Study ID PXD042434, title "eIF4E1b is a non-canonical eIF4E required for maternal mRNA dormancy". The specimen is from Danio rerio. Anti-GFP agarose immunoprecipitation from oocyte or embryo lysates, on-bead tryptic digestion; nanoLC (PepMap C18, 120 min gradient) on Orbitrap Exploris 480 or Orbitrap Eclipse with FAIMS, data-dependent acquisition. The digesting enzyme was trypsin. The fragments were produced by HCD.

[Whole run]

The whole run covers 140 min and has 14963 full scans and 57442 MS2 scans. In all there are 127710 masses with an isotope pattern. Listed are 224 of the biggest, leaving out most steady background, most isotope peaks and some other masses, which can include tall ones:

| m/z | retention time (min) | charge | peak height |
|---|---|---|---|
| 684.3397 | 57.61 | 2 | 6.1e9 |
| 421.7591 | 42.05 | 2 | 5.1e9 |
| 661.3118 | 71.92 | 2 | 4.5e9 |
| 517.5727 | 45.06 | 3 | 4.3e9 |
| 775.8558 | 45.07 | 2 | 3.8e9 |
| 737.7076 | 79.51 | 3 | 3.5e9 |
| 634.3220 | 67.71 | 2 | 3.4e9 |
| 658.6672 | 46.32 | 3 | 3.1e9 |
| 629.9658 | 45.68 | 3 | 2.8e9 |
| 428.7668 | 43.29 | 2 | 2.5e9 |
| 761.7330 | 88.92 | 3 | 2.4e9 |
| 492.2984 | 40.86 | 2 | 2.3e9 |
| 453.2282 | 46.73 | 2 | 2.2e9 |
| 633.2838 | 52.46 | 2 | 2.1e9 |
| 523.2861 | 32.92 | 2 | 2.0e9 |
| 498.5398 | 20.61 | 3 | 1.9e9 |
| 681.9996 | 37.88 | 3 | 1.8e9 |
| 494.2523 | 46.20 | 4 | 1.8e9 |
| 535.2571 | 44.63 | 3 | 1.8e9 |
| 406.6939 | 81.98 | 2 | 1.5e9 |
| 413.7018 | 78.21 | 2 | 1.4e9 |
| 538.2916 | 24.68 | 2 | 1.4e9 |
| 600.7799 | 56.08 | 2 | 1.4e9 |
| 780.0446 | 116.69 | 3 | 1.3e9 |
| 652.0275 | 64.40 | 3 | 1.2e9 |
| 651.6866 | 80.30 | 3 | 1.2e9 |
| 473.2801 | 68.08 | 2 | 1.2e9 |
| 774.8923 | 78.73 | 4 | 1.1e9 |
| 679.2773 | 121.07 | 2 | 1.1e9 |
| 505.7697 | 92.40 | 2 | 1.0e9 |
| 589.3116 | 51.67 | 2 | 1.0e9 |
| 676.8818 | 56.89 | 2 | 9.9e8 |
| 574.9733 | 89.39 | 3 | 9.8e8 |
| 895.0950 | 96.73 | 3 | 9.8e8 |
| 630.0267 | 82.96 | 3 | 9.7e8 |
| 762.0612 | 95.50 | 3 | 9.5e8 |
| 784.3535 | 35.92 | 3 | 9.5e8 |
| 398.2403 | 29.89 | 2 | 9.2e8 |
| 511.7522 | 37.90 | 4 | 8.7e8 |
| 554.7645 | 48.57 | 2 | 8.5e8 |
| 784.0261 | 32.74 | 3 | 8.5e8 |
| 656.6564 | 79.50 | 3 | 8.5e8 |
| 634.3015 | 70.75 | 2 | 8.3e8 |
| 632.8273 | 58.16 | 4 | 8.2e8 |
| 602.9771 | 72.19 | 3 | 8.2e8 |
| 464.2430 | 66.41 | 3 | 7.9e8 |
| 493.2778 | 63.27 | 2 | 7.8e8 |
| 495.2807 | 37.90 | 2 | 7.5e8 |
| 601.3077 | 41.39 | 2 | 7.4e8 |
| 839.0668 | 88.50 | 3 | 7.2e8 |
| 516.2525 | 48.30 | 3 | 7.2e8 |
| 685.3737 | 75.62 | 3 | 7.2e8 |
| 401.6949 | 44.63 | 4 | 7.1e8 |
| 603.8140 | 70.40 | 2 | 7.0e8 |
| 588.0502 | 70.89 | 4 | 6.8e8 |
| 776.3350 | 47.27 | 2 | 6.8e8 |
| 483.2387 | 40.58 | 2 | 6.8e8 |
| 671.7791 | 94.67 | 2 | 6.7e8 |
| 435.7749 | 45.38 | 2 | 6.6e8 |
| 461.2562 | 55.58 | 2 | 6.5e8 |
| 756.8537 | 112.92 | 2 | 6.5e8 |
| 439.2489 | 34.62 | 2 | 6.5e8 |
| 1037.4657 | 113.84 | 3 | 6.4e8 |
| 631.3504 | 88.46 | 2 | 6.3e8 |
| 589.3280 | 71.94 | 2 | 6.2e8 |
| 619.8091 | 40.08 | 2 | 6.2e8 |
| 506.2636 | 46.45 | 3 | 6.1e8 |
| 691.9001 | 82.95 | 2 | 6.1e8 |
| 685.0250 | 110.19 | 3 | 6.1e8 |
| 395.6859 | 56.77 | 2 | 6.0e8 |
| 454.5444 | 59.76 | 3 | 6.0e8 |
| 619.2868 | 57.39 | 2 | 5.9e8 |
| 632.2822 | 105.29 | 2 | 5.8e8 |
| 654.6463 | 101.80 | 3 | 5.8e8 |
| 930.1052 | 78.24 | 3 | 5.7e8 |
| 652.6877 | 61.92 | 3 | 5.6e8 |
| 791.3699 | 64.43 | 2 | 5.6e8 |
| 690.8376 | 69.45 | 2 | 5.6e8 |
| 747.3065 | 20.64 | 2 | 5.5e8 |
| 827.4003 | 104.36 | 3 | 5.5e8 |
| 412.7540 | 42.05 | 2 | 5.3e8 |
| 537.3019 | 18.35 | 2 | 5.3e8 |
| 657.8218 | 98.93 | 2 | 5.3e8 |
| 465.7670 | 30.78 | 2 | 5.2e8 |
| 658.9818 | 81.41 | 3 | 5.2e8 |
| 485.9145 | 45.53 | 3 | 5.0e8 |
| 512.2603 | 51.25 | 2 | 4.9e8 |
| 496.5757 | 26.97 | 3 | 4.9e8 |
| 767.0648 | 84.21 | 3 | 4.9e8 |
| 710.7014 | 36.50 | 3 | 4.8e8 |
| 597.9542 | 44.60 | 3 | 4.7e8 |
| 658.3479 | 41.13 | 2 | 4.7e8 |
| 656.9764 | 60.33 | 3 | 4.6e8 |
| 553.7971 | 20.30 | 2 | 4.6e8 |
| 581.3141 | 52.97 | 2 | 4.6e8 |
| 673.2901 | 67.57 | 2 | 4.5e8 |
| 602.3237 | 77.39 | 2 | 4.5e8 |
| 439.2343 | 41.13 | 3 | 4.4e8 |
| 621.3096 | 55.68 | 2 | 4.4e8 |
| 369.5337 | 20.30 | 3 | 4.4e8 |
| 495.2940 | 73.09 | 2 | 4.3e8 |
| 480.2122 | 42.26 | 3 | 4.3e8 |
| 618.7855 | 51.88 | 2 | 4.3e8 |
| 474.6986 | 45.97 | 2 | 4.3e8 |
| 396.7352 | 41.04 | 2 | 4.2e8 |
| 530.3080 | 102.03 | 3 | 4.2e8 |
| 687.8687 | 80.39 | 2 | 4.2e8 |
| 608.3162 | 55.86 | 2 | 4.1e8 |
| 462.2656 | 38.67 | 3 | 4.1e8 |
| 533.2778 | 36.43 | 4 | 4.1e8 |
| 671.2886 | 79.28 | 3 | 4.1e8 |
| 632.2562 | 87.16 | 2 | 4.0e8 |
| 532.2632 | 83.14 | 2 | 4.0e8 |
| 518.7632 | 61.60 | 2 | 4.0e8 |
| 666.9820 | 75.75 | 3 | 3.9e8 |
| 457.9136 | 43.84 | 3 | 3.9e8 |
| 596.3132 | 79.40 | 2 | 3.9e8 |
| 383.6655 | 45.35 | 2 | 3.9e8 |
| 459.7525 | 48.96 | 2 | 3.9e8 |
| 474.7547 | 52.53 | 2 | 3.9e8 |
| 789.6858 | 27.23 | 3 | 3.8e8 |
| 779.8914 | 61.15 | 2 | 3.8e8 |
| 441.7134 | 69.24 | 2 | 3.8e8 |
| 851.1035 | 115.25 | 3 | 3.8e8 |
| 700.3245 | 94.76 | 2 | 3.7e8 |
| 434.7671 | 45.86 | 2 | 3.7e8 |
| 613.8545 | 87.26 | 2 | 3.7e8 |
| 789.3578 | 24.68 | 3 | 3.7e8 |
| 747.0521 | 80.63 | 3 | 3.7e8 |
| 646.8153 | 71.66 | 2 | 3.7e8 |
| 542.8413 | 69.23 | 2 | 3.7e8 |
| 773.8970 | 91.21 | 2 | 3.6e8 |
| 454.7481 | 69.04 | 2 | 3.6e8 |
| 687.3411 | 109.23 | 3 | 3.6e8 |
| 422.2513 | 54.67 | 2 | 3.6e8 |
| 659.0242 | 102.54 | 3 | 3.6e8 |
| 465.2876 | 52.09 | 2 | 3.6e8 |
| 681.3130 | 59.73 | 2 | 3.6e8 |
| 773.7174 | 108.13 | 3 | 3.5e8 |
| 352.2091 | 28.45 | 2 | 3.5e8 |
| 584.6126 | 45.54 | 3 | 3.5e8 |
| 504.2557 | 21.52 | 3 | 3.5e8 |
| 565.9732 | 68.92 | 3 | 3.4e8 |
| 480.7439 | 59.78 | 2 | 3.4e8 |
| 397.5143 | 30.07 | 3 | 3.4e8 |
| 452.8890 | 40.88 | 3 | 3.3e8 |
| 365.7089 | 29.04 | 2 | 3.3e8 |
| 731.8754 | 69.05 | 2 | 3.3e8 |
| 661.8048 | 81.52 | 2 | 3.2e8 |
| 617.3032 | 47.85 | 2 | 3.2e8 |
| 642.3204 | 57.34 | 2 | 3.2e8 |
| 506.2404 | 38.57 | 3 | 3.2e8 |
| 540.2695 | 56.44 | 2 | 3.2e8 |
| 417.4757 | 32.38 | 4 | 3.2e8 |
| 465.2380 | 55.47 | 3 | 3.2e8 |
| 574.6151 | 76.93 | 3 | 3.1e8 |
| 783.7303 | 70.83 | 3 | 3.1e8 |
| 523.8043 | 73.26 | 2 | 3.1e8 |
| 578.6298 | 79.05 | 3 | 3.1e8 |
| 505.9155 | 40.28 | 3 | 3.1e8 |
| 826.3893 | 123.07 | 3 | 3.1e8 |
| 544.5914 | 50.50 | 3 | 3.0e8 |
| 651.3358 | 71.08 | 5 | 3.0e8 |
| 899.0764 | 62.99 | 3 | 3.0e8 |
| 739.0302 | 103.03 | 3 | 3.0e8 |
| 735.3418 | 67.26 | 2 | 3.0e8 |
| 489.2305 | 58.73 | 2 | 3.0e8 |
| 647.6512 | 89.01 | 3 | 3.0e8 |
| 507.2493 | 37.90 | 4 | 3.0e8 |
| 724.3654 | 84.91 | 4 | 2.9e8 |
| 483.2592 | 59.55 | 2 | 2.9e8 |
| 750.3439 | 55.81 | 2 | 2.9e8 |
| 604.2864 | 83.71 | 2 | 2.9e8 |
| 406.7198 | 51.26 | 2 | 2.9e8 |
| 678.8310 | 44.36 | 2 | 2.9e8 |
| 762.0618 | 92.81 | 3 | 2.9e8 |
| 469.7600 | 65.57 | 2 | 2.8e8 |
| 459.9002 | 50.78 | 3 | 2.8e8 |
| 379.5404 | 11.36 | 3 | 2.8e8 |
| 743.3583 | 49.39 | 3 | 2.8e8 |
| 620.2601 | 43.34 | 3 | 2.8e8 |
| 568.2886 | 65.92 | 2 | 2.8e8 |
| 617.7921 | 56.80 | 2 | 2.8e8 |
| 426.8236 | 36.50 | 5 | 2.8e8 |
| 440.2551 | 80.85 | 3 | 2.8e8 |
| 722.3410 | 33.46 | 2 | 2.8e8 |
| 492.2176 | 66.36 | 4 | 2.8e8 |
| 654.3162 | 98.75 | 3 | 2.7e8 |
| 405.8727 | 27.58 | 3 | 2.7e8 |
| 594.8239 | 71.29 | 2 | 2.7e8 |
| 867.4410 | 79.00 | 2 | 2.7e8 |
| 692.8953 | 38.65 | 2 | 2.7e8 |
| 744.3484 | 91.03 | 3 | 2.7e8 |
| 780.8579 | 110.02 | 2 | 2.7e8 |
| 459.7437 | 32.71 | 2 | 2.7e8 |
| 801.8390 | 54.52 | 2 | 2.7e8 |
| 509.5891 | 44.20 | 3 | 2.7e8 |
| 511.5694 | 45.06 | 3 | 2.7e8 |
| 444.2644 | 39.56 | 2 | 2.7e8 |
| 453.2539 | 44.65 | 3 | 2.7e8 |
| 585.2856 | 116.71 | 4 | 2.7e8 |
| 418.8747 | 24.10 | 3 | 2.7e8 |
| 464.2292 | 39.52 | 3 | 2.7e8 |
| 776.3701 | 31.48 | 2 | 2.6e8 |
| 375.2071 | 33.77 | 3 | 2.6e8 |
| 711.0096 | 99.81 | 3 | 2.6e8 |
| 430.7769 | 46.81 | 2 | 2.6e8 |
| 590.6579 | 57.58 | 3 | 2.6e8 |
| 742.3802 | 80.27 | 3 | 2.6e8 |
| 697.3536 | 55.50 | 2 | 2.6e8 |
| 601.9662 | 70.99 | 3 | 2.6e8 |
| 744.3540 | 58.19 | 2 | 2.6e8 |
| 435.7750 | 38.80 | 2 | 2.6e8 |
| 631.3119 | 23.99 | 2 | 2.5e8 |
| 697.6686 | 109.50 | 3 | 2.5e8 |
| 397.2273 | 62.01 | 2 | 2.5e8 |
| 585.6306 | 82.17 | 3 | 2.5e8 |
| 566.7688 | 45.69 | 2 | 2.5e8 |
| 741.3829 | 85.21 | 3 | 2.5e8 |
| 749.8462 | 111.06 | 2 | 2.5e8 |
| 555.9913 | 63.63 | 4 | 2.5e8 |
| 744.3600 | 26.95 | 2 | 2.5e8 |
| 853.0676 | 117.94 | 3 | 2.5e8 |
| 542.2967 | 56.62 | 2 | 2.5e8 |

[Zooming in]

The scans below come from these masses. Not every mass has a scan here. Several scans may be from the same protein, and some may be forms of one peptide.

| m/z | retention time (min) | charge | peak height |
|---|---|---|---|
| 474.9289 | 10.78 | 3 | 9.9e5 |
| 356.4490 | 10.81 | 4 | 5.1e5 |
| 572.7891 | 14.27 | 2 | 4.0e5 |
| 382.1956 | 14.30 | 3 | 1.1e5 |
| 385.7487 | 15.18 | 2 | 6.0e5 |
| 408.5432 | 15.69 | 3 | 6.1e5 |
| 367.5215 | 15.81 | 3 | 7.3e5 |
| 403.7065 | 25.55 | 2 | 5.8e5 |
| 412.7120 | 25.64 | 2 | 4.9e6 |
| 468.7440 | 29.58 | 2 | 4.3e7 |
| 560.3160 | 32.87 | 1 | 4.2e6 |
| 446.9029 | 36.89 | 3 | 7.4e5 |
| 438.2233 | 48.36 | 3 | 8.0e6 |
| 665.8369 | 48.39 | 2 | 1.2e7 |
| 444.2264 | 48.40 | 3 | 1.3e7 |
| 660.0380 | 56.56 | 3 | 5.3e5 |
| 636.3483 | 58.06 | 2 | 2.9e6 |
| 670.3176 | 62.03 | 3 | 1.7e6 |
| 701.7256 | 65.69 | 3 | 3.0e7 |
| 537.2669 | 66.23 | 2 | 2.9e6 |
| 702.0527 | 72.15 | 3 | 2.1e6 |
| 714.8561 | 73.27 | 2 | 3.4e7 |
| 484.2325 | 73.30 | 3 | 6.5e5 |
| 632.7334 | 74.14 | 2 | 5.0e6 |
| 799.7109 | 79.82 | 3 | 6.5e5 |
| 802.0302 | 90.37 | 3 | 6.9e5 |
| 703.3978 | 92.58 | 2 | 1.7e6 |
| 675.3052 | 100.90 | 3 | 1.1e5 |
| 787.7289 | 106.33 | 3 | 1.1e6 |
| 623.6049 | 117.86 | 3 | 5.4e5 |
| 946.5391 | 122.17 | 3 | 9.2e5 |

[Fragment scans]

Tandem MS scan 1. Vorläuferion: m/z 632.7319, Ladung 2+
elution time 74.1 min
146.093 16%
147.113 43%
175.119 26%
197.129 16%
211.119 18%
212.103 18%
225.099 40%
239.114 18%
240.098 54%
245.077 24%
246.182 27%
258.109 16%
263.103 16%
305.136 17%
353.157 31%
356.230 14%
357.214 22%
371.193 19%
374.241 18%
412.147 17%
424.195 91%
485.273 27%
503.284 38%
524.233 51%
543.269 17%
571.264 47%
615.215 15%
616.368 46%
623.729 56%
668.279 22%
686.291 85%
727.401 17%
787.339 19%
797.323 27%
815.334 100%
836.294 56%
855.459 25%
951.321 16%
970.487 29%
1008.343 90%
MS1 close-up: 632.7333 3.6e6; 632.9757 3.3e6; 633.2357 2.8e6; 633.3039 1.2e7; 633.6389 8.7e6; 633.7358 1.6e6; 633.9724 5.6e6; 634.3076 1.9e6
Top hit: QQGDC[+45.9877]YSC[+45.9877]LR
Probability: 90%
Protein: Barrier-to-autointegration factor (banf1, Q6P026)
Peak labels: 1008.343 = y8; 623.729 = precursor-H2O^2; 836.294 = y6; 240.098 = b2-NH3; 524.233 = y4; 175.119 = y1; 239.114 = b2-H2O; 412.147 = b4-NH3; 951.321 = y7

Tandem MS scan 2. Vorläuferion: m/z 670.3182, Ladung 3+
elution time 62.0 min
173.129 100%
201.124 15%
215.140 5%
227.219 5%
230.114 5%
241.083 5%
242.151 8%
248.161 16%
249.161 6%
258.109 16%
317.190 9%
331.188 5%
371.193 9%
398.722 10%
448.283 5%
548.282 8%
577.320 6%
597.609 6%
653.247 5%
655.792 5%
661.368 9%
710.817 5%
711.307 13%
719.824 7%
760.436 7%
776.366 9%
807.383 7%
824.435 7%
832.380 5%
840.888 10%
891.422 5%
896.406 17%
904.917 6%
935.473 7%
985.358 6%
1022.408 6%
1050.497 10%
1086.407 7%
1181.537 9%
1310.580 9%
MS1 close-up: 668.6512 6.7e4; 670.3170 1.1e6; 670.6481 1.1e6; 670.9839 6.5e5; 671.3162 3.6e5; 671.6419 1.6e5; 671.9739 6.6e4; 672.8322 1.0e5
Top hit: SLQEIQEMDKDDESLTK
Probability: 99%
Protein: Rho GDP dissociation inhibitor (GDI) gamma (arhgdig, Q7SZQ6)
Peak labels: 173.129 = a2; 896.406 = y15-NH3^2; 258.109 = internal QE; 248.161 = y2; 201.124 = b2; 711.307 = y12-NH3^2; 840.888 = y14^2; 1050.497 = y9; 371.193 = internal LQE; 1181.537 = y10; 1310.580 = y11; 776.366 = y13^2; 242.151 = internal LQ; 807.383 = y7; 719.824 = y12^2; 935.473 = y8; 904.917 = y15^2; 577.320 = y5; 215.140 = internal LT; 230.114 = internal QE-CO; 710.817 = y12-H2O^2; 655.792 = y11^2; 832.380 = y14-NH3^2; 448.283 = y4

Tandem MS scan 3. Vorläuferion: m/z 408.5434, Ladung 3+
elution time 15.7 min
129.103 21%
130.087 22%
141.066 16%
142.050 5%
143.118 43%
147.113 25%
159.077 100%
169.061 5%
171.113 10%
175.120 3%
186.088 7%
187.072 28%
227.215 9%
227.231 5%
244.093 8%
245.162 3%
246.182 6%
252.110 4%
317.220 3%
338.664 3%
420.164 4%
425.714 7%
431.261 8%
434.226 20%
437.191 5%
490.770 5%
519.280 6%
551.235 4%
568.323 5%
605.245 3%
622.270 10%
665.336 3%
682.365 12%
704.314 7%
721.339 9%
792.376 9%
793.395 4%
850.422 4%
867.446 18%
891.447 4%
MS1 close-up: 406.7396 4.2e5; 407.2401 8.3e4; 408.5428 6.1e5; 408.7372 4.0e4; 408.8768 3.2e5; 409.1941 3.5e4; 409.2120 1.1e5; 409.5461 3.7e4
Top hit: DAGLGQNHNAVK
Probability: 99%
Protein: Calpain-1 catalytic subunit (capn1, Q7ZUR1)
Peak labels: 159.077 = a2; 143.118 = internal GL-CO; 187.072 = b2; 147.113 = y1; 130.087 = y1-NH3; 129.103 = y1-H2O; 434.226 = y8^2; 867.446 = y8; 682.365 = y6; 171.113 = internal GL; 431.261 = y4; 244.093 = b3; 186.088 = internal GQ; 425.714 = y8-NH3^2; 519.280 = y10^2; 246.182 = y2; 568.323 = y5; 490.770 = y9^2; 437.191 = internal GQNH; 169.061 = b2-H2O; 793.395 = y7-NH3; 850.422 = y8-NH3; 252.110 = internal NH; 317.220 = y3; 665.336 = y6-NH3

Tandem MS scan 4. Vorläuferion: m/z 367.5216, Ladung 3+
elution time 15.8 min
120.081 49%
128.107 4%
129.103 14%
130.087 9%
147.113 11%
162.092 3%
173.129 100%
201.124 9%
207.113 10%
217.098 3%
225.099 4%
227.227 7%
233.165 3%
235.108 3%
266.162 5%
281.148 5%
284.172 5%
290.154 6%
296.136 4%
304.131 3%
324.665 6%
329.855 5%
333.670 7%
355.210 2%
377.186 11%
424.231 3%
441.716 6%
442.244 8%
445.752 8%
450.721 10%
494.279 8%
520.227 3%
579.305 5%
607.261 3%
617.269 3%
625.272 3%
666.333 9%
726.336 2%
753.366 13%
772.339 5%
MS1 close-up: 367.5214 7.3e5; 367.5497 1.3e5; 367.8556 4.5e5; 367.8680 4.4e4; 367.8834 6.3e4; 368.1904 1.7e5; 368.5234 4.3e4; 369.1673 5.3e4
Top hit: SLFSSHSAHK
Probability: 99%
Protein: Zona pellucida sperm-binding protein 3 (zp3c, A0A8M1P8M5)
Peak labels: 173.129 = a2; 120.081 = immonium F; 129.103 = y1-H2O; 753.366 = y7; 377.186 = y7^2; 147.113 = y1; 207.113 = internal FS-CO; 450.721 = y8^2; 666.333 = y6; 201.124 = b2; 130.087 = y1-NH3; 442.244 = y4; 333.670 = y6^2; 441.716 = y8-H2O^2; 290.154 = y5^2; 324.665 = y6-H2O^2; 284.172 = y2; 579.305 = y5; 266.162 = y2-H2O; 281.148 = y5-H2O^2; 296.136 = internal HSA; 225.099 = internal SH; 424.231 = y4-H2O; 217.098 = internal FS-H2O; 235.108 = internal FS; 355.210 = y3

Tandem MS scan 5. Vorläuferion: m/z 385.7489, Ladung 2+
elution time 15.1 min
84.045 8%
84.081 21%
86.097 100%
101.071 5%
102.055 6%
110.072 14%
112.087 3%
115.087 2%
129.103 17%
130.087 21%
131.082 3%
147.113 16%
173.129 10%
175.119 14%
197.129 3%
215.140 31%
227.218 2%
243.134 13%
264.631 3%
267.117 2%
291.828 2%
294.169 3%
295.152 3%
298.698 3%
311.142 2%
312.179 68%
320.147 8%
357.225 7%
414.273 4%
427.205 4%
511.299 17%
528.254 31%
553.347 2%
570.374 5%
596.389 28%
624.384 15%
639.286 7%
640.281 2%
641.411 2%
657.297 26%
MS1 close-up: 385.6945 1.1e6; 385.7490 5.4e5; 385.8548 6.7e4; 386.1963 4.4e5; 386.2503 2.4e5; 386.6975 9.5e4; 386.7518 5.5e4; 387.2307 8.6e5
Top hit: SLRPGIK
Probability: 95%
Protein: Non-selective voltage-gated ion channel VDAC2 (vdac2, Q8AWD0)
Peak labels: 86.097 = immonium L/I; 596.389 = a6; 84.081 = immonium K-NH3; 130.087 = y1-NH3; 511.299 = b5; 129.103 = y1-H2O; 147.113 = y1; 624.384 = b6; 173.129 = a2; 357.225 = b3; 570.374 = y5; 414.273 = y4; 112.087 = immonium R-NH3; 553.347 = y5-NH3

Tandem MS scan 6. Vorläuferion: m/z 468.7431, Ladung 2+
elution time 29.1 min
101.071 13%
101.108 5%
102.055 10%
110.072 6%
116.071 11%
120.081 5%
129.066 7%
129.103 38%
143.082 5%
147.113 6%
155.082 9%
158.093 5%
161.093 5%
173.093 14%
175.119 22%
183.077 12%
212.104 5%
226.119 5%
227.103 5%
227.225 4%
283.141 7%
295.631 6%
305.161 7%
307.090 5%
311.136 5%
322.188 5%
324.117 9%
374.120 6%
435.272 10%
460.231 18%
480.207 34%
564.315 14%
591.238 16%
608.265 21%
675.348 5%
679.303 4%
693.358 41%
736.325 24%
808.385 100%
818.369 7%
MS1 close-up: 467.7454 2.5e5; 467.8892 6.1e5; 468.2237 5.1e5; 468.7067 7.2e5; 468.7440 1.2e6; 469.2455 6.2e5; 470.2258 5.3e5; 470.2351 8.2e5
Top hit: KDEELFR
Probability: 99%
Protein: Barrier-to-autointegration factor (banf1, Q6P026)
Peak labels: 808.385 = y6; 693.358 = y5; 175.119 = y1; 460.231 = precursor-NH3^2; 564.315 = y4; 102.055 = immonium E; 435.272 = y3; 305.161 = y2-NH3; 374.120 = internal DEE; 226.119 = b2-H2O; 675.348 = y5-H2O; 158.093 = y1-NH3; 322.188 = y2; 120.081 = immonium F; 227.103 = b2-NH3; 101.108 = a1

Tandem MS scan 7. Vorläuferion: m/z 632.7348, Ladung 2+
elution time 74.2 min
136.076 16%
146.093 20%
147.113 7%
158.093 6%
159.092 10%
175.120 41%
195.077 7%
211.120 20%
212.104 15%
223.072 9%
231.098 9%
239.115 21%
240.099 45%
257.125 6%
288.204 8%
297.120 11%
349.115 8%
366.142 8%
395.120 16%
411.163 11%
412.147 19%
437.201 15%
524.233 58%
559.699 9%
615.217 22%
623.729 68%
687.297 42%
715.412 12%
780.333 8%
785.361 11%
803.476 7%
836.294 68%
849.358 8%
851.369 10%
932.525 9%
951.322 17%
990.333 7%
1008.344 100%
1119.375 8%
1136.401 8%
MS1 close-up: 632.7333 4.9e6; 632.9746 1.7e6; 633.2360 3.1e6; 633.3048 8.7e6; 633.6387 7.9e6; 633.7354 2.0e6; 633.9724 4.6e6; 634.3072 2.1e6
The same precursor as scan 1 and at about the same time. The peaks in common include scan 1's y1, y4, y6, y7 and y8.
Top hit: QQGDC[+45.9877]YSC[+45.9877]LR
Probability: 90%
Protein: Barrier-to-autointegration factor (banf1, Q6P026)
Peak labels: 1008.344 = y8; 623.729 = precursor-H2O^2; 836.294 = y6; 524.233 = y4; 240.099 = b2-NH3; 687.297 = y5; 175.120 = y1; 239.115 = b2-H2O; 412.147 = b4-NH3; 951.322 = y7; 136.076 = immonium Y; 437.201 = y3; 297.120 = b3-NH3; 411.163 = b4-H2O; 559.699 = y9-H2O^2; 288.204 = y2; 1119.375 = y9-NH3; 1136.401 = y9; 990.333 = y8-H2O; 257.125 = b2; 158.093 = y1-NH3

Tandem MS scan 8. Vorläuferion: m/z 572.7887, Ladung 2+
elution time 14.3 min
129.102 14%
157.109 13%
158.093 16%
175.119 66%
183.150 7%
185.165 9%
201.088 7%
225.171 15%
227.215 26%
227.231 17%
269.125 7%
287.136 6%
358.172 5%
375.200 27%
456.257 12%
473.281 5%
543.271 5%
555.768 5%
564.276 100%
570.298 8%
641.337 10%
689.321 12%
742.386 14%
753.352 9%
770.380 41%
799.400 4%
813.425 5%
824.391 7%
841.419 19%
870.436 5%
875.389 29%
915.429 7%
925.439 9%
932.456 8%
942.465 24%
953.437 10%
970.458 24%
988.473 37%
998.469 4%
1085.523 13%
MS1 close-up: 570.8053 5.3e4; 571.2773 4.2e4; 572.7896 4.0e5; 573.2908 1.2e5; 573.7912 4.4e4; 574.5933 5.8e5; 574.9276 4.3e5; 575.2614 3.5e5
Top hit: RIGENAEAER
Probability: 99%
Protein: Ras GTPase-activating-like protein IQGAP1 isoform X1 (iqgap1, A0AC58FXE0)
Peak labels: 564.276 = precursor-NH3^2; 175.119 = y1; 770.380 = b7; 988.473 = y9; 875.389 = y8; 375.200 = y3; 942.465 = a9; 970.458 = b9; 841.419 = b8; 158.093 = y1-NH3; 742.386 = a7; 157.109 = y1-H2O; 456.257 = b4; 689.321 = y6; 953.437 = b9-NH3; 641.337 = b6; 753.352 = b7-NH3; 570.298 = b5; 201.088 = internal AE; 824.391 = b8-NH3; 287.136 = y2-NH3; 358.172 = y3-NH3; 813.425 = a8

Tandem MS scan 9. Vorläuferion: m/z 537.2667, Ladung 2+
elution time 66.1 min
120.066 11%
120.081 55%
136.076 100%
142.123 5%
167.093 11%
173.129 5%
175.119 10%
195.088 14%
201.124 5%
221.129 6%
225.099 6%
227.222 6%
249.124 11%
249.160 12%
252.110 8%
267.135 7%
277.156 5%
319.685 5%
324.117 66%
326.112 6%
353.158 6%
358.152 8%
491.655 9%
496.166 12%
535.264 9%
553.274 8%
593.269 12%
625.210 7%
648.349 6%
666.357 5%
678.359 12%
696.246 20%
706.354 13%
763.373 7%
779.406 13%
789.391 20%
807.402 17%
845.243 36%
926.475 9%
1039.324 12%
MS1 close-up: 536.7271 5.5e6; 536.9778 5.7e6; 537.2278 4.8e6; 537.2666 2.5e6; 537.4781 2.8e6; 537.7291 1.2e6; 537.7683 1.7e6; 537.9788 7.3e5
Top hit: RSEYGLTFT
Probability: 99%
Protein: Non-selective voltage-gated ion channel VDAC2 (vdac2, Q8AWD0)
Peak labels: 136.076 = immonium Y; 120.081 = immonium F; 789.391 = b7-H2O; 807.402 = b7; 706.354 = b6; 779.406 = a7; 593.269 = b5; 678.359 = a6; 120.066 = y1; 249.124 = y2-H2O; 267.135 = y2

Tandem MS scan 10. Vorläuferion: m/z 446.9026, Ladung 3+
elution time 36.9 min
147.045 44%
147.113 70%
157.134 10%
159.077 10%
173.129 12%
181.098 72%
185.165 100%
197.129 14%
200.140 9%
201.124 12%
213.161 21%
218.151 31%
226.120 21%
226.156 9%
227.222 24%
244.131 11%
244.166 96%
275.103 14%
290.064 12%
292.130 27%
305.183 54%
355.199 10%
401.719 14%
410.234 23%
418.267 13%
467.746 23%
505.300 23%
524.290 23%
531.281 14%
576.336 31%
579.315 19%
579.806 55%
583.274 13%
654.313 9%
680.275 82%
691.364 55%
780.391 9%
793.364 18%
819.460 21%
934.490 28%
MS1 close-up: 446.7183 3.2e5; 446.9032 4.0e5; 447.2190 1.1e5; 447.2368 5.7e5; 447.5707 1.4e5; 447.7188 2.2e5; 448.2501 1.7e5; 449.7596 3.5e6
Top hit: YQLDKDASISAK
Probability: 70%
Next best: YQLDKDASLSAK 30%
The I/L forms fit the peaks equally well.
Protein: Non-selective voltage-gated ion channel VDAC2 (vdac2, Q8AWD0)
Peak labels for the leading candidate: 147.113 = y1; 691.364 = y7; 579.806 = y11-NH3^2; 305.183 = y3; 576.336 = y6; 218.151 = y2; 934.490 = y9; 292.130 = b2; 505.300 = y5; 524.290 = y10^2; 410.234 = y8^2; 467.746 = y9^2; 819.460 = y8; 579.315 = y11-H2O^2; 401.719 = y8-NH3^2; 275.103 = b2-NH3; 418.267 = y4; 201.124 = y2-NH3; 244.131 = internal DK; 159.077 = internal AS; 200.140 = y2-H2O

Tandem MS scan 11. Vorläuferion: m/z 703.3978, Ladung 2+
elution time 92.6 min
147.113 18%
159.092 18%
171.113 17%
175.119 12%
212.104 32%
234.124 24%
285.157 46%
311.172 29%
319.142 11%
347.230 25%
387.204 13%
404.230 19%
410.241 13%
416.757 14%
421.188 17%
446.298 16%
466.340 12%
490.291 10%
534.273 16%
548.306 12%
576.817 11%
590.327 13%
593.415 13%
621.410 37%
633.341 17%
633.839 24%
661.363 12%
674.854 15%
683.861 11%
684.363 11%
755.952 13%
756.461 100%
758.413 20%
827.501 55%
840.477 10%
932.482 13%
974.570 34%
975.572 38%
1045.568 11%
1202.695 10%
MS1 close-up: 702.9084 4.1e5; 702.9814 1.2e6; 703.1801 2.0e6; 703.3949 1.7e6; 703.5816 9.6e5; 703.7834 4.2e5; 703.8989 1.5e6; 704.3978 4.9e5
Top hit: LGNFFAPNVVSLK
Probability: 99%
Protein: Ras GTPase-activating-like protein IQGAP1 isoform X1 (iqgap1, A0AC58FXE0)
Peak labels: 756.461 = y7; 827.501 = y8; 285.157 = b3; 975.572 = y9 iso1; 974.570 = y9; 311.172 = internal PNV; 347.230 = y3; 147.113 = y1; 171.113 = b2; 446.298 = y4; 410.241 = internal PNVV; 319.142 = internal GNF

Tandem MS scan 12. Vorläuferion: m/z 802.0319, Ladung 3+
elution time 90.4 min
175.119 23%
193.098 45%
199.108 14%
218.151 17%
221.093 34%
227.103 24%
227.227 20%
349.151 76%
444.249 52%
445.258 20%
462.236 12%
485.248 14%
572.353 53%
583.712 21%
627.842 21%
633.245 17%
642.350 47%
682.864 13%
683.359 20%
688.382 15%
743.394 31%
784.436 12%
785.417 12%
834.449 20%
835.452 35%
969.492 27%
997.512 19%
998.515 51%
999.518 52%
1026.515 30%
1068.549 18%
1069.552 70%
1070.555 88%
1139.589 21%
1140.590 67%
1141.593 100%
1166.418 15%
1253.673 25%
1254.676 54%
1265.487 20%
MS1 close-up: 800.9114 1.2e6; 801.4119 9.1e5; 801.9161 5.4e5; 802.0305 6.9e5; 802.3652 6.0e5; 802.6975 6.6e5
Top hit: VPLYMHC[+45.9877]EMDLGPETPTPEAK
Probability: 90%
Protein: Zona pellucida sperm-binding protein 3 (zp3c, A0A8M1P8M5)
Peak labels: 444.249 = y4; 642.350 = y6; 743.394 = y7; 1026.515 = y10; 969.492 = y9; 1139.589 = y11; 1265.487 = b10; 218.151 = y2; 633.245 = b10^2; 485.248 = y9^2

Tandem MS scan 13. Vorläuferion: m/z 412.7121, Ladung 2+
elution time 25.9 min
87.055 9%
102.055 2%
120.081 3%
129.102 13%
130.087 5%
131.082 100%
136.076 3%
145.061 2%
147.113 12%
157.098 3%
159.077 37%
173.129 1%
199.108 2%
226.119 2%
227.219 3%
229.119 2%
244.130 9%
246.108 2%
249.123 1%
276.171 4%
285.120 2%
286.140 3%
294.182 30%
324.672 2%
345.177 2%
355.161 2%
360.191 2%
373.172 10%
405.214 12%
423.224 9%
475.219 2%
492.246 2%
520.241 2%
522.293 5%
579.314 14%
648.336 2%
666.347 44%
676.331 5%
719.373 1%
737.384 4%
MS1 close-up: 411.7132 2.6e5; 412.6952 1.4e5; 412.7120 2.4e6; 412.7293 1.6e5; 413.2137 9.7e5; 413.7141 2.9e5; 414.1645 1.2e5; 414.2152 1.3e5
Top hit: SASGVEFK
Probability: 99%
Protein: Non-selective voltage-gated ion channel VDAC2 (vdac2, Q8AWD0)
Peak labels: 131.082 = a2; 666.347 = y6; 159.077 = b2; 294.182 = y2; 579.314 = y5; 129.102 = y1-H2O; 405.214 = y3-H2O; 147.113 = y1; 373.172 = internal SGVE; 423.224 = y3; 244.130 = internal SGV; 522.293 = y4; 130.087 = y1-NH3; 737.384 = y7; 276.171 = y2-H2O; 286.140 = internal GVE; 120.081 = immonium F; 157.098 = internal GV; 229.119 = internal VE; 648.336 = y6-H2O; 145.061 = internal SG; 226.119 = internal SGV-H2O; 102.055 = immonium E; 285.120 = b4-H2O; 324.672 = y6-H2O^2; 246.108 = b3; 360.191 = y7-H2O^2; 719.373 = y7-H2O

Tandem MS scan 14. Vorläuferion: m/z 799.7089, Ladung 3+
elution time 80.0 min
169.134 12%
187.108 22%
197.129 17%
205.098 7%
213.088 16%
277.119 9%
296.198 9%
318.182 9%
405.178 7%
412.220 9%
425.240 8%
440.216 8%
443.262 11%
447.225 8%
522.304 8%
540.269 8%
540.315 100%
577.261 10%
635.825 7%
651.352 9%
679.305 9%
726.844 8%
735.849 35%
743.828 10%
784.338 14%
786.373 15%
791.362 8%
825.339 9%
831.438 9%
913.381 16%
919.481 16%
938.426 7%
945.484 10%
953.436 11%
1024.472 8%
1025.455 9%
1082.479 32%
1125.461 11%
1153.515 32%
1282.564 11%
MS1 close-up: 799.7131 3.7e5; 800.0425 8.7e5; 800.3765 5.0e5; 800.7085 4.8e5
Top hit: DVPVVEDEDEPDLNYQPPAQK
Probability: 90%
Protein: Rho GDP dissociation inhibitor (GDI) gamma (arhgdig, Q7SZQ6)
Peak labels: 540.315 = y5; 187.108 = a2; 443.262 = y4; 945.484 = y8; 651.352 = y6-NH3; 831.438 = y7; 296.198 = internal VPV; 425.240 = internal PVVE; 440.216 = internal PDLN; 540.269 = internal PVVED; 635.825 = y11^2

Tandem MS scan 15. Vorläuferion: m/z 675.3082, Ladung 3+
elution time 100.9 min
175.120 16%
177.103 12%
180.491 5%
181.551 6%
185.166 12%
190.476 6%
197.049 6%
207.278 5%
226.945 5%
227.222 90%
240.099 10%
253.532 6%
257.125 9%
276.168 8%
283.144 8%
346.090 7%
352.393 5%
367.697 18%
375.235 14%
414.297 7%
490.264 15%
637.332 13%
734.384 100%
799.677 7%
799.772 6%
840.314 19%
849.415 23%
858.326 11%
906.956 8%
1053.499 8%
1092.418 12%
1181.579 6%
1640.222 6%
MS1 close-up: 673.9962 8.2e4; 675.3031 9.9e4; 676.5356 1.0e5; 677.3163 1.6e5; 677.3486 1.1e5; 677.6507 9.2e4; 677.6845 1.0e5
Top hit: QQQQDDDLGFDPFDVTR
Probability: 99%
Protein: CCR4-NOT transcription complex subunit 4 (cnot4a, A0AC58IY46)
Peak labels: 734.384 = y6; 849.415 = y7; 840.314 = b7-H2O; 367.697 = y6^2; 175.120 = y1; 490.264 = y4; 375.235 = y3; 637.332 = y5; 858.326 = b7; 240.099 = b2-NH3; 257.125 = b2; 1053.499 = y9; 276.168 = y2; 346.090 = internal DDD

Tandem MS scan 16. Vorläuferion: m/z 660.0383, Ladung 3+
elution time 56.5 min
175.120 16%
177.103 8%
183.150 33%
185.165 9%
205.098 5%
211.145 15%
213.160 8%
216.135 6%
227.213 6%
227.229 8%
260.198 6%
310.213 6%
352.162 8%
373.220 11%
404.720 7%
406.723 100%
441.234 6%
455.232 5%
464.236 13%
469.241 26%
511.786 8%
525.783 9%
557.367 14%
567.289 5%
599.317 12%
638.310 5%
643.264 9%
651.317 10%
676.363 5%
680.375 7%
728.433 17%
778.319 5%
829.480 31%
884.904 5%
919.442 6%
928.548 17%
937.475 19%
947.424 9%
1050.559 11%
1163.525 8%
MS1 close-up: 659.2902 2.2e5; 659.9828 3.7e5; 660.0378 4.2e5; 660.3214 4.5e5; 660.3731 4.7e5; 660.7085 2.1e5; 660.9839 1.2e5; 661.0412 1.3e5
Top hit: SKVDHIQEIVTGNPTVIK
Probability: 99%
Protein: Ras GTPase-activating-like protein IQGAP1 isoform X1 (iqgap1, A0AC58FXE0)
Peak labels: 829.480 = y8; 469.241 = b8^2; 937.475 = b8; 928.548 = y9; 728.433 = y7; 557.367 = y5; 1050.559 = b9; 185.165 = internal IV-CO; 525.783 = b9^2; 213.160 = internal IV; 352.162 = internal VDH; 680.375 = b6; 404.720 = b7^2; 260.198 = y2; 216.135 = b2; 567.289 = b5

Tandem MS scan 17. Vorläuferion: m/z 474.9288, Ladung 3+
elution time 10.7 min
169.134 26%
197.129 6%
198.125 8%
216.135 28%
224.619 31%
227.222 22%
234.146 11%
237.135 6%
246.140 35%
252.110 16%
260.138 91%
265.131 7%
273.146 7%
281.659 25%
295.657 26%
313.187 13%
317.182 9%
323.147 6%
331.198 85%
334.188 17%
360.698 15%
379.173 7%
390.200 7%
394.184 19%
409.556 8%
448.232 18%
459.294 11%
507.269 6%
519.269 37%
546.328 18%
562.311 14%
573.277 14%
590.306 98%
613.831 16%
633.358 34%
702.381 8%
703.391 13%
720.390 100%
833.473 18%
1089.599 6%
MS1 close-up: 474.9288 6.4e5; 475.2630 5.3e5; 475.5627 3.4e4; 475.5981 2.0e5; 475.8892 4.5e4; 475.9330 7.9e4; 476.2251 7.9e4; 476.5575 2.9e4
Top hit: PVHNAAISSSKPSK
Probability: 99%
Protein: Uncharacterized protein LOC100137113 precursor (zgc:171474, A0AB13A9S3)
Peak labels: 720.390 = y7; 590.306 = b6; 260.138 = b5^2; 331.198 = y3; 519.269 = b5; 633.358 = y6; 224.619 = b4^2; 216.135 = y2-H2O; 169.134 = a2; 295.657 = b6^2; 394.184 = internal HNAA; 833.473 = y8; 448.232 = b4; 546.328 = y5; 334.188 = b3; 613.831 = y12^2; 252.110 = internal HN; 360.698 = y7^2; 562.311 = a6; 573.277 = b6-NH3; 703.391 = b7; 313.187 = y3-H2O; 459.294 = y4; 234.146 = y2; 317.182 = y6^2; 702.381 = y7-H2O; 409.556 = y12^3; 390.200 = internal SSSK; 237.135 = internal VH; 197.129 = b2; 323.147 = internal HNA; 1089.599 = y11

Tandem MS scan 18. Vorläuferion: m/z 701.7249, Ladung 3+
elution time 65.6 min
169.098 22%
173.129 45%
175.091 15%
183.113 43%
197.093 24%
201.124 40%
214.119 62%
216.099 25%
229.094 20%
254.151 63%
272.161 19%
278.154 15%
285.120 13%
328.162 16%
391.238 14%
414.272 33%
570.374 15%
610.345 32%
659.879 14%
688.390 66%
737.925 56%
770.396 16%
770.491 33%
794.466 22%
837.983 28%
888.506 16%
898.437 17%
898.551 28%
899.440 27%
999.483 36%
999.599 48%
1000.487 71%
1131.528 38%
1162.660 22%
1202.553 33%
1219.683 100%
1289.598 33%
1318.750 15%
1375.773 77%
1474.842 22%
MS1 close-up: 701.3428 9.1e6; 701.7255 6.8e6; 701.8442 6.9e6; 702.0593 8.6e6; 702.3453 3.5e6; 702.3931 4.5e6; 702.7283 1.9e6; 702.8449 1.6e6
Top hit: VNNTSLVGVGYTQSLRPGIK
Probability: 99%
Protein: Non-selective voltage-gated ion channel VDAC2 (vdac2, Q8AWD0)
Peak labels: 1219.683 = y11; 1375.773 = y13; 688.390 = y13^2; 214.119 = b2; 737.925 = y14^2; 999.599 = y9; 414.272 = y4; 770.491 = y7; 610.345 = y11^2; 837.983 = y16^2; 898.551 = y8; 216.099 = internal NT; 197.093 = b2-NH3; 1474.842 = y14; 794.466 = y15^2; 1162.660 = y10; 229.094 = internal NN; 328.162 = b3; 888.506 = y17^2; 570.374 = y5; 1318.750 = y12; 659.879 = y12^2
Likely co-fragmented peptide: LSAMTENTYLMK [z=2] - 201.124 = b2; 272.161 = b3; 278.154 = y2; 391.238 = y3; 898.437 = y7; 999.483 = y8

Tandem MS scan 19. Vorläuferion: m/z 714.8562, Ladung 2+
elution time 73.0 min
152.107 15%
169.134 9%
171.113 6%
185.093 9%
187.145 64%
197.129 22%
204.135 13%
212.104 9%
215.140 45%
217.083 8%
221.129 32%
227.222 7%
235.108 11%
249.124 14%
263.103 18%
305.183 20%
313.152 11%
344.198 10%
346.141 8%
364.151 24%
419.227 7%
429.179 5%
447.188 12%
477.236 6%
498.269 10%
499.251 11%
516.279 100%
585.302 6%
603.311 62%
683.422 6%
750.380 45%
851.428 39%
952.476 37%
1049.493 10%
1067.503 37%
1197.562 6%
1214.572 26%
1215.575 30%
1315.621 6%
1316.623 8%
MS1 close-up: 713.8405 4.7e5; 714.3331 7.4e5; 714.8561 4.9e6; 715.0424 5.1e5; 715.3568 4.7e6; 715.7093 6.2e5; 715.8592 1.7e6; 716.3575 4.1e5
Top hit: LTFDTTFSPNTGK
Probability: 99%
Protein: Non-selective voltage-gated ion channel VDAC2 (vdac2, Q8AWD0)
Peak labels: 516.279 = y5; 187.145 = a2; 603.311 = y6; 215.140 = b2; 750.380 = y7; 851.428 = y8; 952.476 = y9; 1067.503 = y10; 221.129 = internal TF-CO; 1215.575 = y11 iso1; 1214.572 = y11; 364.151 = internal TFD; 197.129 = b2-H2O; 305.183 = y3; 263.103 = internal FD; 249.124 = internal TF; 204.135 = y2; 235.108 = internal FS; 499.251 = y5-NH3; 313.152 = internal PNT; 344.198 = b3-H2O; 498.269 = y5-H2O; 1049.493 = y10-H2O; 212.104 = internal PN; 185.093 = internal SP; 346.141 = internal TFD-H2O; 217.083 = internal DT; 1316.623 = y12 iso1; 419.227 = y4; 1315.621 = y12; 585.302 = y6-H2O; 477.236 = b4

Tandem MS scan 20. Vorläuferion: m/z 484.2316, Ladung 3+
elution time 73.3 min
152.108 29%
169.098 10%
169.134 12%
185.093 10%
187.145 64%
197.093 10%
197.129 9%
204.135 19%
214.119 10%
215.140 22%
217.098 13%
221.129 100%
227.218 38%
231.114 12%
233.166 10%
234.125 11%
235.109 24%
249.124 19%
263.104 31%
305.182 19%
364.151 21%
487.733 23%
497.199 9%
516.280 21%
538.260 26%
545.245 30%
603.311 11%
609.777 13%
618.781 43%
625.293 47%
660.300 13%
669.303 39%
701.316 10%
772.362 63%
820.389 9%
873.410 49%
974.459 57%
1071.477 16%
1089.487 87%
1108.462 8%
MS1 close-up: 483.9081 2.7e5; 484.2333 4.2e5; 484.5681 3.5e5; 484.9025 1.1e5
Top hit: no confident match

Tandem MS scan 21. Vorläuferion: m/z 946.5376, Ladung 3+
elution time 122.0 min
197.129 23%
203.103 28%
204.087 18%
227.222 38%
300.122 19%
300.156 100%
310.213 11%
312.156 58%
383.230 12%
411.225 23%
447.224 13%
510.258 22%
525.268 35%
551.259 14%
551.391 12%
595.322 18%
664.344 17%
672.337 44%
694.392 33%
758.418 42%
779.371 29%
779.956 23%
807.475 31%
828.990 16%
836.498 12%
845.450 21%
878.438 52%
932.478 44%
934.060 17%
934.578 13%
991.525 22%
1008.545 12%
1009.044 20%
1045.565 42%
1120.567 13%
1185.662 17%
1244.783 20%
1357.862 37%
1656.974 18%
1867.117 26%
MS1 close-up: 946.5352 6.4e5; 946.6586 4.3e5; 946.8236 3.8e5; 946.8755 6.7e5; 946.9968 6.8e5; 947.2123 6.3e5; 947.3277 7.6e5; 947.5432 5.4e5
Top hit: LPNAAQVIKPVILPSDPIPVDVNFPSP
Probability: 90%
Protein: Uncharacterized protein LOC100137113 precursor (zgc:171474, A0AB13A9S3)
Peak labels: 300.156 = y3; 312.156 = internal PVD; 672.337 = internal PVDVNF; 1357.862 = b13; 525.268 = internal PVDVN; 694.392 = b7; 807.475 = b8; 203.103 = y2; 1867.117 = b18; 411.225 = internal PVDV; 510.258 = internal PSDPI; 1244.783 = b12; 300.122 = internal PSD; 1656.974 = b16; 595.322 = b6; 934.060 = b18^2; 828.990 = b16^2; 447.224 = y4; 310.213 = internal PVI

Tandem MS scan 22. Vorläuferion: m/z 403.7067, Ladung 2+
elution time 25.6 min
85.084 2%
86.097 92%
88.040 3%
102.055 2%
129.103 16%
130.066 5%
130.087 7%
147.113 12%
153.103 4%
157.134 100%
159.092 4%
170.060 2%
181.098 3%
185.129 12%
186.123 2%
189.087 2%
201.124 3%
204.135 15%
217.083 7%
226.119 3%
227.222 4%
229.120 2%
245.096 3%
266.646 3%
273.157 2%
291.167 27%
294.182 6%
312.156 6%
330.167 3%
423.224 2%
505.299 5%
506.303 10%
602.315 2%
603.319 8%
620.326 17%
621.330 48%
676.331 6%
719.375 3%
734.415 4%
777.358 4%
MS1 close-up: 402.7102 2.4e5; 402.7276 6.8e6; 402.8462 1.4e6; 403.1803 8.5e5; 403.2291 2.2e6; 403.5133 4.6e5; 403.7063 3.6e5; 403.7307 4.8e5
Top hit: SAS[-18.0106]GVEFK
Probability: 25%
Next best: S[-18.0106]ASGVEFK 10%
Same sequence; the site is what is uncertain.
Protein: Non-selective voltage-gated ion channel VDAC2 (vdac2, Q8AWD0), if the peptide is right
Peak labels for the leading candidate: 129.103 = y1-H2O; 147.113 = y1; 130.087 = y1-NH3; 294.182 = y2; 719.375 = y7; 423.224 = y3; 102.055 = immonium E

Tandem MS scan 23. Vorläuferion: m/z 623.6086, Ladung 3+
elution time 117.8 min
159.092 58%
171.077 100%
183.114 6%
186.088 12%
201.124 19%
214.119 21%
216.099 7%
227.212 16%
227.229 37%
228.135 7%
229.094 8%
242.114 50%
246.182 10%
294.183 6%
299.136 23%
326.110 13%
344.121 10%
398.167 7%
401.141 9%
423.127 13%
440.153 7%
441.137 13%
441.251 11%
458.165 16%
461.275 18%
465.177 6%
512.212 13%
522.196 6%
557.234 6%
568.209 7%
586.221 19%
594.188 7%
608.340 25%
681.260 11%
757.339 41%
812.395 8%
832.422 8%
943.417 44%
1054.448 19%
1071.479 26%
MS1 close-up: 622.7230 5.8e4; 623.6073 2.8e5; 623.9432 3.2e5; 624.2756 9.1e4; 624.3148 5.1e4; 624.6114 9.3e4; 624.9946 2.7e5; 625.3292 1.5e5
Top hit: [+42.0106]-AGAGGGGNDVQWC[+45.9877]FSQVK
Probability: 90%
Protein: Serine/threonine-protein phosphatase 2A 55 kDa regulatory subunit B (ppp2r2ab, Q6PGU9)
Peak labels: 171.077 = b2; 159.092 = immonium W; 242.114 = b3; 943.417 = y7; 757.339 = y6; 1071.479 = y8; 608.340 = y5; 299.136 = b4; 214.119 = a3; 1054.448 = y8-NH3; 461.275 = y4; 186.088 = internal GAG; 681.260 = b9-H2O; 344.121 = internal GGND; 246.182 = y2; 229.094 = internal GGN; 216.099 = internal SQ; 228.135 = internal VQ

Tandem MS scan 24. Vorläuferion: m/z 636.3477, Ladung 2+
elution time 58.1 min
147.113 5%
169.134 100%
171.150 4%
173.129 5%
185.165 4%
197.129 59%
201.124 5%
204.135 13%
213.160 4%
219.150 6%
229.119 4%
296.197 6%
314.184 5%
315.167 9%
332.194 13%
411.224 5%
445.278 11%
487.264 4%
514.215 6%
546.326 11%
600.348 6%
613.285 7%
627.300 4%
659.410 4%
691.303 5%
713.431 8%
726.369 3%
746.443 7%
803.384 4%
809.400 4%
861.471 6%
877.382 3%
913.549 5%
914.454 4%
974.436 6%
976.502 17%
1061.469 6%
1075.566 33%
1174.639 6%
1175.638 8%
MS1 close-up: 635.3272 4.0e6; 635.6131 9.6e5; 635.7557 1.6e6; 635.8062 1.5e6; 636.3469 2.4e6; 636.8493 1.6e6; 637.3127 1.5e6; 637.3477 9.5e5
Top hit: PVVDDSLTLQGK
Probability: 99%
Protein: Ras GTPase-activating-like protein IQGAP1 isoform X1 (iqgap1, A0AC58FXE0)
Peak labels: 169.134 = a2; 197.129 = b2; 1075.566 = y10; 976.502 = y9; 332.194 = y3; 204.135 = y2; 445.278 = y4; 546.326 = y5; 315.167 = y3-NH3; 1175.638 = y11 iso1; 746.443 = y7; 613.285 = b6; 1174.639 = y11; 296.197 = b3; 861.471 = y8; 411.224 = b4; 173.129 = internal SL-CO; 314.184 = y3-H2O; 147.113 = y1; 201.124 = internal SL; 809.400 = b8-H2O; 659.410 = y6; 726.369 = b7

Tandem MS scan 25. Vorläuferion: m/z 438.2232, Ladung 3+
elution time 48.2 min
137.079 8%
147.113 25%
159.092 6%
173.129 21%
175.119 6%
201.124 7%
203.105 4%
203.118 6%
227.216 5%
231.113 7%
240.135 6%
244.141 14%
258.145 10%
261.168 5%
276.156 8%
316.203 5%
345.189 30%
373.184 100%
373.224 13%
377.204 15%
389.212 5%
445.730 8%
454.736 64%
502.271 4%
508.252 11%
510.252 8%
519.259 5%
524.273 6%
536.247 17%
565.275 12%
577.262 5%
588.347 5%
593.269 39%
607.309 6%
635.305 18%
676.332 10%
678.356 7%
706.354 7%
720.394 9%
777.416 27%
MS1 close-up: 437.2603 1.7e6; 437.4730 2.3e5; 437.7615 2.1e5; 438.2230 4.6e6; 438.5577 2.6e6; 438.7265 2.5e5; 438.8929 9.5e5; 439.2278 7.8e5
Top hit: RSEYGLT[-18.0106]FTEK
Probability: 90%
Protein: Non-selective voltage-gated ion channel VDAC2 (vdac2, Q8AWD0)
Peak labels: 373.184 = b3; 593.269 = b5; 345.189 = a3; 777.416 = y7; 147.113 = y1; 536.247 = b4; 377.204 = y3; 244.141 = b2; 565.275 = a5; 508.252 = a4; 258.145 = y2-H2O; 720.394 = y6; 276.156 = y2; 510.252 = b9-H2O^2; 231.113 = internal T[-18.0106]F; 706.354 = b6; 678.356 = a6; 607.309 = y5; 524.273 = y4; 203.118 = internal T[-18.0106]F-CO; 389.212 = y7^2; 519.259 = b9^2

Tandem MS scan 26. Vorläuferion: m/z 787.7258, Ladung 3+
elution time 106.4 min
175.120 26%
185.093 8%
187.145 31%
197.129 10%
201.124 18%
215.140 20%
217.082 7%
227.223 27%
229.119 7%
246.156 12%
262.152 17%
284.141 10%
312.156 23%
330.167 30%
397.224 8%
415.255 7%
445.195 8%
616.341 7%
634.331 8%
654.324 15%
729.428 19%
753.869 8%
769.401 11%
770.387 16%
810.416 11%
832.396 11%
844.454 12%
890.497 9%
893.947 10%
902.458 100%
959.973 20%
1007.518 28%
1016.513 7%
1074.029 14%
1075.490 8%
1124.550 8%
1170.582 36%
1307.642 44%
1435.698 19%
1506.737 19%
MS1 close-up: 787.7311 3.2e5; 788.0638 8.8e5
Top hit: LTDIDPSLAQHYYDILQEAR
Probability: 90%
Protein: Ras GTPase-activating-like protein IQGAP1 isoform X1 (iqgap1, A0AC58FXE0)
Peak labels: 902.458 = y15^2; 1307.642 = y10; 1170.582 = y9; 187.145 = a2; 330.167 = b3; 1007.518 = y8; 175.120 = y1; 312.156 = b3-H2O; 215.140 = b2; 959.973 = y16^2; 729.428 = y6; 1506.737 = y12; 1435.698 = y11; 201.124 = internal SL; 654.324 = y10^2; 1074.029 = y18^2; 844.454 = y7; 246.156 = y2; 810.416 = y13^2; 197.129 = b2-H2O; 893.947 = y15-NH3^2; 185.093 = internal PS; 634.331 = internal PSLAQH; 753.869 = y12^2; 445.195 = internal TDID; 1124.550 = y19^2; 1016.513 = y17^2; 217.082 = internal TD; 616.341 = y5; 229.119 = internal DI

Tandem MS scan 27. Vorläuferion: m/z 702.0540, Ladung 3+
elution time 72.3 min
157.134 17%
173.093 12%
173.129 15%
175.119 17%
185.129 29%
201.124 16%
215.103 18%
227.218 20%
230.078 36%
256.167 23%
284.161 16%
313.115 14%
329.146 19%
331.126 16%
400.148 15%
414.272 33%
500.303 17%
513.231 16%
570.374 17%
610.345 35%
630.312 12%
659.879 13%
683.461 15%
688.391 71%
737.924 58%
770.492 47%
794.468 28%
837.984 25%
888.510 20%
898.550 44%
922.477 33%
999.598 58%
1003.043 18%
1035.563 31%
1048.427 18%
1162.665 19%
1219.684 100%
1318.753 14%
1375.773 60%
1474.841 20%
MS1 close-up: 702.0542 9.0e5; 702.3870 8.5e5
Relative to scan 18, this peptide measures about 0.99 Da heavier. The peaks in common include that scan's y12^2, y13, y13^2, y14, y14^2, y15^2, y16^2 and y17^2. Moved by the same mass: that scan's b2 to 215.103, b3 to 329.146.
Top hit: VN[+0.9840]NTSLVGVGYTQSLRPGIK
Probability: 98%
Protein: Non-selective voltage-gated ion channel VDAC2 (vdac2, Q8AWD0)
Peak labels: 1219.684 = y11; 688.391 = y13^2; 1375.773 = y13; 999.598 = y9; 737.924 = y14^2; 770.492 = y7; 898.550 = y8; 230.078 = internal N[+0.9840]N; 610.345 = y11^2; 414.272 = y4; 794.468 = y15^2; 837.984 = y16^2; 256.167 = internal VGV; 1474.841 = y14; 888.510 = y17^2; 329.146 = b3; 1162.665 = y10; 1003.043 = y19^2; 215.103 = b2; 570.374 = y5; 500.303 = y9^2; 201.124 = internal SL; 331.126 = internal N[+0.9840]NT; 683.461 = y6; 173.129 = internal SL-CO; 1318.753 = y12; 313.115 = internal N[+0.9840]NT-H2O; 659.879 = y12^2; 630.312 = b6

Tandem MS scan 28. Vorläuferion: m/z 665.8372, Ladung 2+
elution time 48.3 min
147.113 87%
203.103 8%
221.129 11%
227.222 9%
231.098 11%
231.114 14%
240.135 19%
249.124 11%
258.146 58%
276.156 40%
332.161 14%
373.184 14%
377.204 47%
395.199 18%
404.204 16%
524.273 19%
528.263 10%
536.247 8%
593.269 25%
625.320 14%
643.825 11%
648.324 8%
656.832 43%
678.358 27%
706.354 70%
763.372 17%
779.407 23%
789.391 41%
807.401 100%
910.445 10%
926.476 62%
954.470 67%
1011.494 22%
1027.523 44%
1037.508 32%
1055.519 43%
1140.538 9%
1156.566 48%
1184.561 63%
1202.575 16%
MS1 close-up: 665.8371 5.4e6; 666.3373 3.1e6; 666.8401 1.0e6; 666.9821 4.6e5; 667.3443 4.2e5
Compared with scan 25, the neutral mass is about 18.01 Da heavier. The peaks in common include that scan's b3, b4, b5, b6, y1, y2, y3 and y4. Moved by the same mass, divided by the ion's charge: scan 25's b9^2 to 528.263, y5 to 625.320.
Top hit: RSEYGLTFTEK
Probability: 99%
Protein: Non-selective voltage-gated ion channel VDAC2 (vdac2, Q8AWD0)
Peak labels: 807.401 = b7; 147.113 = y1; 706.354 = b6; 954.470 = b8; 1184.561 = b10; 926.476 = a8; 258.146 = y2-H2O; 1156.566 = a10; 377.204 = y3; 1027.523 = a9; 1055.519 = b9; 656.832 = precursor-H2O^2; 789.391 = b7-H2O; 276.156 = y2; 1037.508 = b9-H2O; 678.358 = a6; 593.269 = b5; 779.407 = a7; 524.273 = y4; 395.199 = b7-H2O^2; 404.204 = b7^2; 231.114 = internal TF-H2O; 373.184 = b3; 625.320 = y5; 221.129 = internal TF-CO; 249.124 = internal TF; 231.098 = internal TE; 528.263 = b9^2; 203.103 = internal TE-CO; 536.247 = b4

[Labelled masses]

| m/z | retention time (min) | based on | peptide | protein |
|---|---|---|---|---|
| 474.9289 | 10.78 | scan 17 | PVHNAAISSSKPSK | Uncharacterized protein LOC100137113 precursor (A0AB13A9S3) |
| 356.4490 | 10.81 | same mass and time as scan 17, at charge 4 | PVHNAAISSSKPSK | Uncharacterized protein LOC100137113 precursor (A0AB13A9S3) |
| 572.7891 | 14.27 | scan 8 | RIGENAEAER | iqgap1 |
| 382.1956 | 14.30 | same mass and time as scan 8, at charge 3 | RIGENAEAER | iqgap1 |
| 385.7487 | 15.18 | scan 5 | SLRPGIK | vdac2 |
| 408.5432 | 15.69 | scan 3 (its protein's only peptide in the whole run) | DAGLGQNHNAVK | capn1 (rests on one peptide) |
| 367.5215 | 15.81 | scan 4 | SLFSSHSAHK | zp3c |
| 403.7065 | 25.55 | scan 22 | SAS[-18.0106]GVEFK (only a guess) | vdac2, if the peptide is right |
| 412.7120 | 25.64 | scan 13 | SASGVEFK | vdac2 |
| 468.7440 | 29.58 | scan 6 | KDEELFR | banf1 |
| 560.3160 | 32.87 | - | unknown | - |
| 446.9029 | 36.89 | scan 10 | YQLDKDASISAK (I or L uncertain) | vdac2 |
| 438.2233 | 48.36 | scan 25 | RSEYGLT[-18.0106]FTEK | vdac2 |
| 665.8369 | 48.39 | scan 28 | RSEYGLTFTEK | vdac2 |
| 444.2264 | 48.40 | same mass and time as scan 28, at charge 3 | RSEYGLTFTEK | vdac2 |
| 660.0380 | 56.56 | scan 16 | SKVDHIQEIVTGNPTVIK | iqgap1 |
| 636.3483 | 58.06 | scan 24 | PVVDDSLTLQGK | iqgap1 |
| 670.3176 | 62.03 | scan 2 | SLQEIQEMDKDDESLTK | arhgdig |
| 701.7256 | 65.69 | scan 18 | VNNTSLVGVGYTQSLRPGIK | vdac2 |
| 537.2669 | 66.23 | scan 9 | RSEYGLTFT | vdac2 |
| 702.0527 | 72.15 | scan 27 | VN[+0.9840]NTSLVGVGYTQSLRPGIK | vdac2 |
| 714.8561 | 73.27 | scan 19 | LTFDTTFSPNTGK | vdac2 |
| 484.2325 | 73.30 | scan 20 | unknown | - |
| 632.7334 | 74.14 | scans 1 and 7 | QQGDC[+45.9877]YSC[+45.9877]LR | banf1 |
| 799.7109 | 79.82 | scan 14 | DVPVVEDEDEPDLNYQPPAQK | arhgdig |
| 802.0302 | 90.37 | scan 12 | VPLYMHC[+45.9877]EMDLGPETPTPEAK | zp3c |
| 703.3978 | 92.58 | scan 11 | LGNFFAPNVVSLK | iqgap1 |
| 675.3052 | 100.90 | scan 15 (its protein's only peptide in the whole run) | QQQQDDDLGFDPFDVTR | cnot4a (rests on one peptide) |
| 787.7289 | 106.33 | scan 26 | LTDIDPSLAQHYYDILQEAR | iqgap1 |
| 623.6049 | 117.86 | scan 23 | [+42.0106]-AGAGGGGNDVQWC[+45.9877]FSQVK | ppp2r2ab |
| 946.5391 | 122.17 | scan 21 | LPNAAQVIKPVILPSDPIPVDVNFPSP | Uncharacterized protein LOC100137113 precursor (A0AB13A9S3) |

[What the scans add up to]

- Scans 1, 6 and 7: 2 peptides of Barrier-to-autointegration factor (banf1, Q6P026). These scans cover residues 55-61 and 74-83 of its 90 residues.
- Scans 2 and 14: 2 peptides of Rho GDP dissociation inhibitor (GDI) gamma (arhgdig, Q7SZQ6). These scans cover residues 7-44 of its 204 residues.
- Scans 4 and 12: 2 peptides of Zona pellucida sperm-binding protein 3 (zp3c, A0A8M1P8M5). These scans cover residues 134-143 and 348-368 of its 448 residues.
- Scans 5, 9, 10, 13, 18, 19, 25, 27 and 28: 7 peptides of Non-selective voltage-gated ion channel VDAC2 (vdac2, Q8AWD0). These scans cover residues 35-42, 64-74, 97-109 and 225-256 of its 283 residues. Scan 22 may belong here too.
- Scans 8, 11, 16, 24 and 26: 5 peptides of Ras GTPase-activating-like protein IQGAP1 isoform X1 (iqgap1, A0AC58FXE0). These scans cover residues 79-91, 274-283, 567-586, 1035-1052 and 1442-1453 of its 1655 residues.
- Scans 17 and 21: 2 peptides of Uncharacterized protein LOC100137113 precursor (zgc:171474, A0AB13A9S3). These scans cover residues 259-272 and 591-617 of its 839 residues.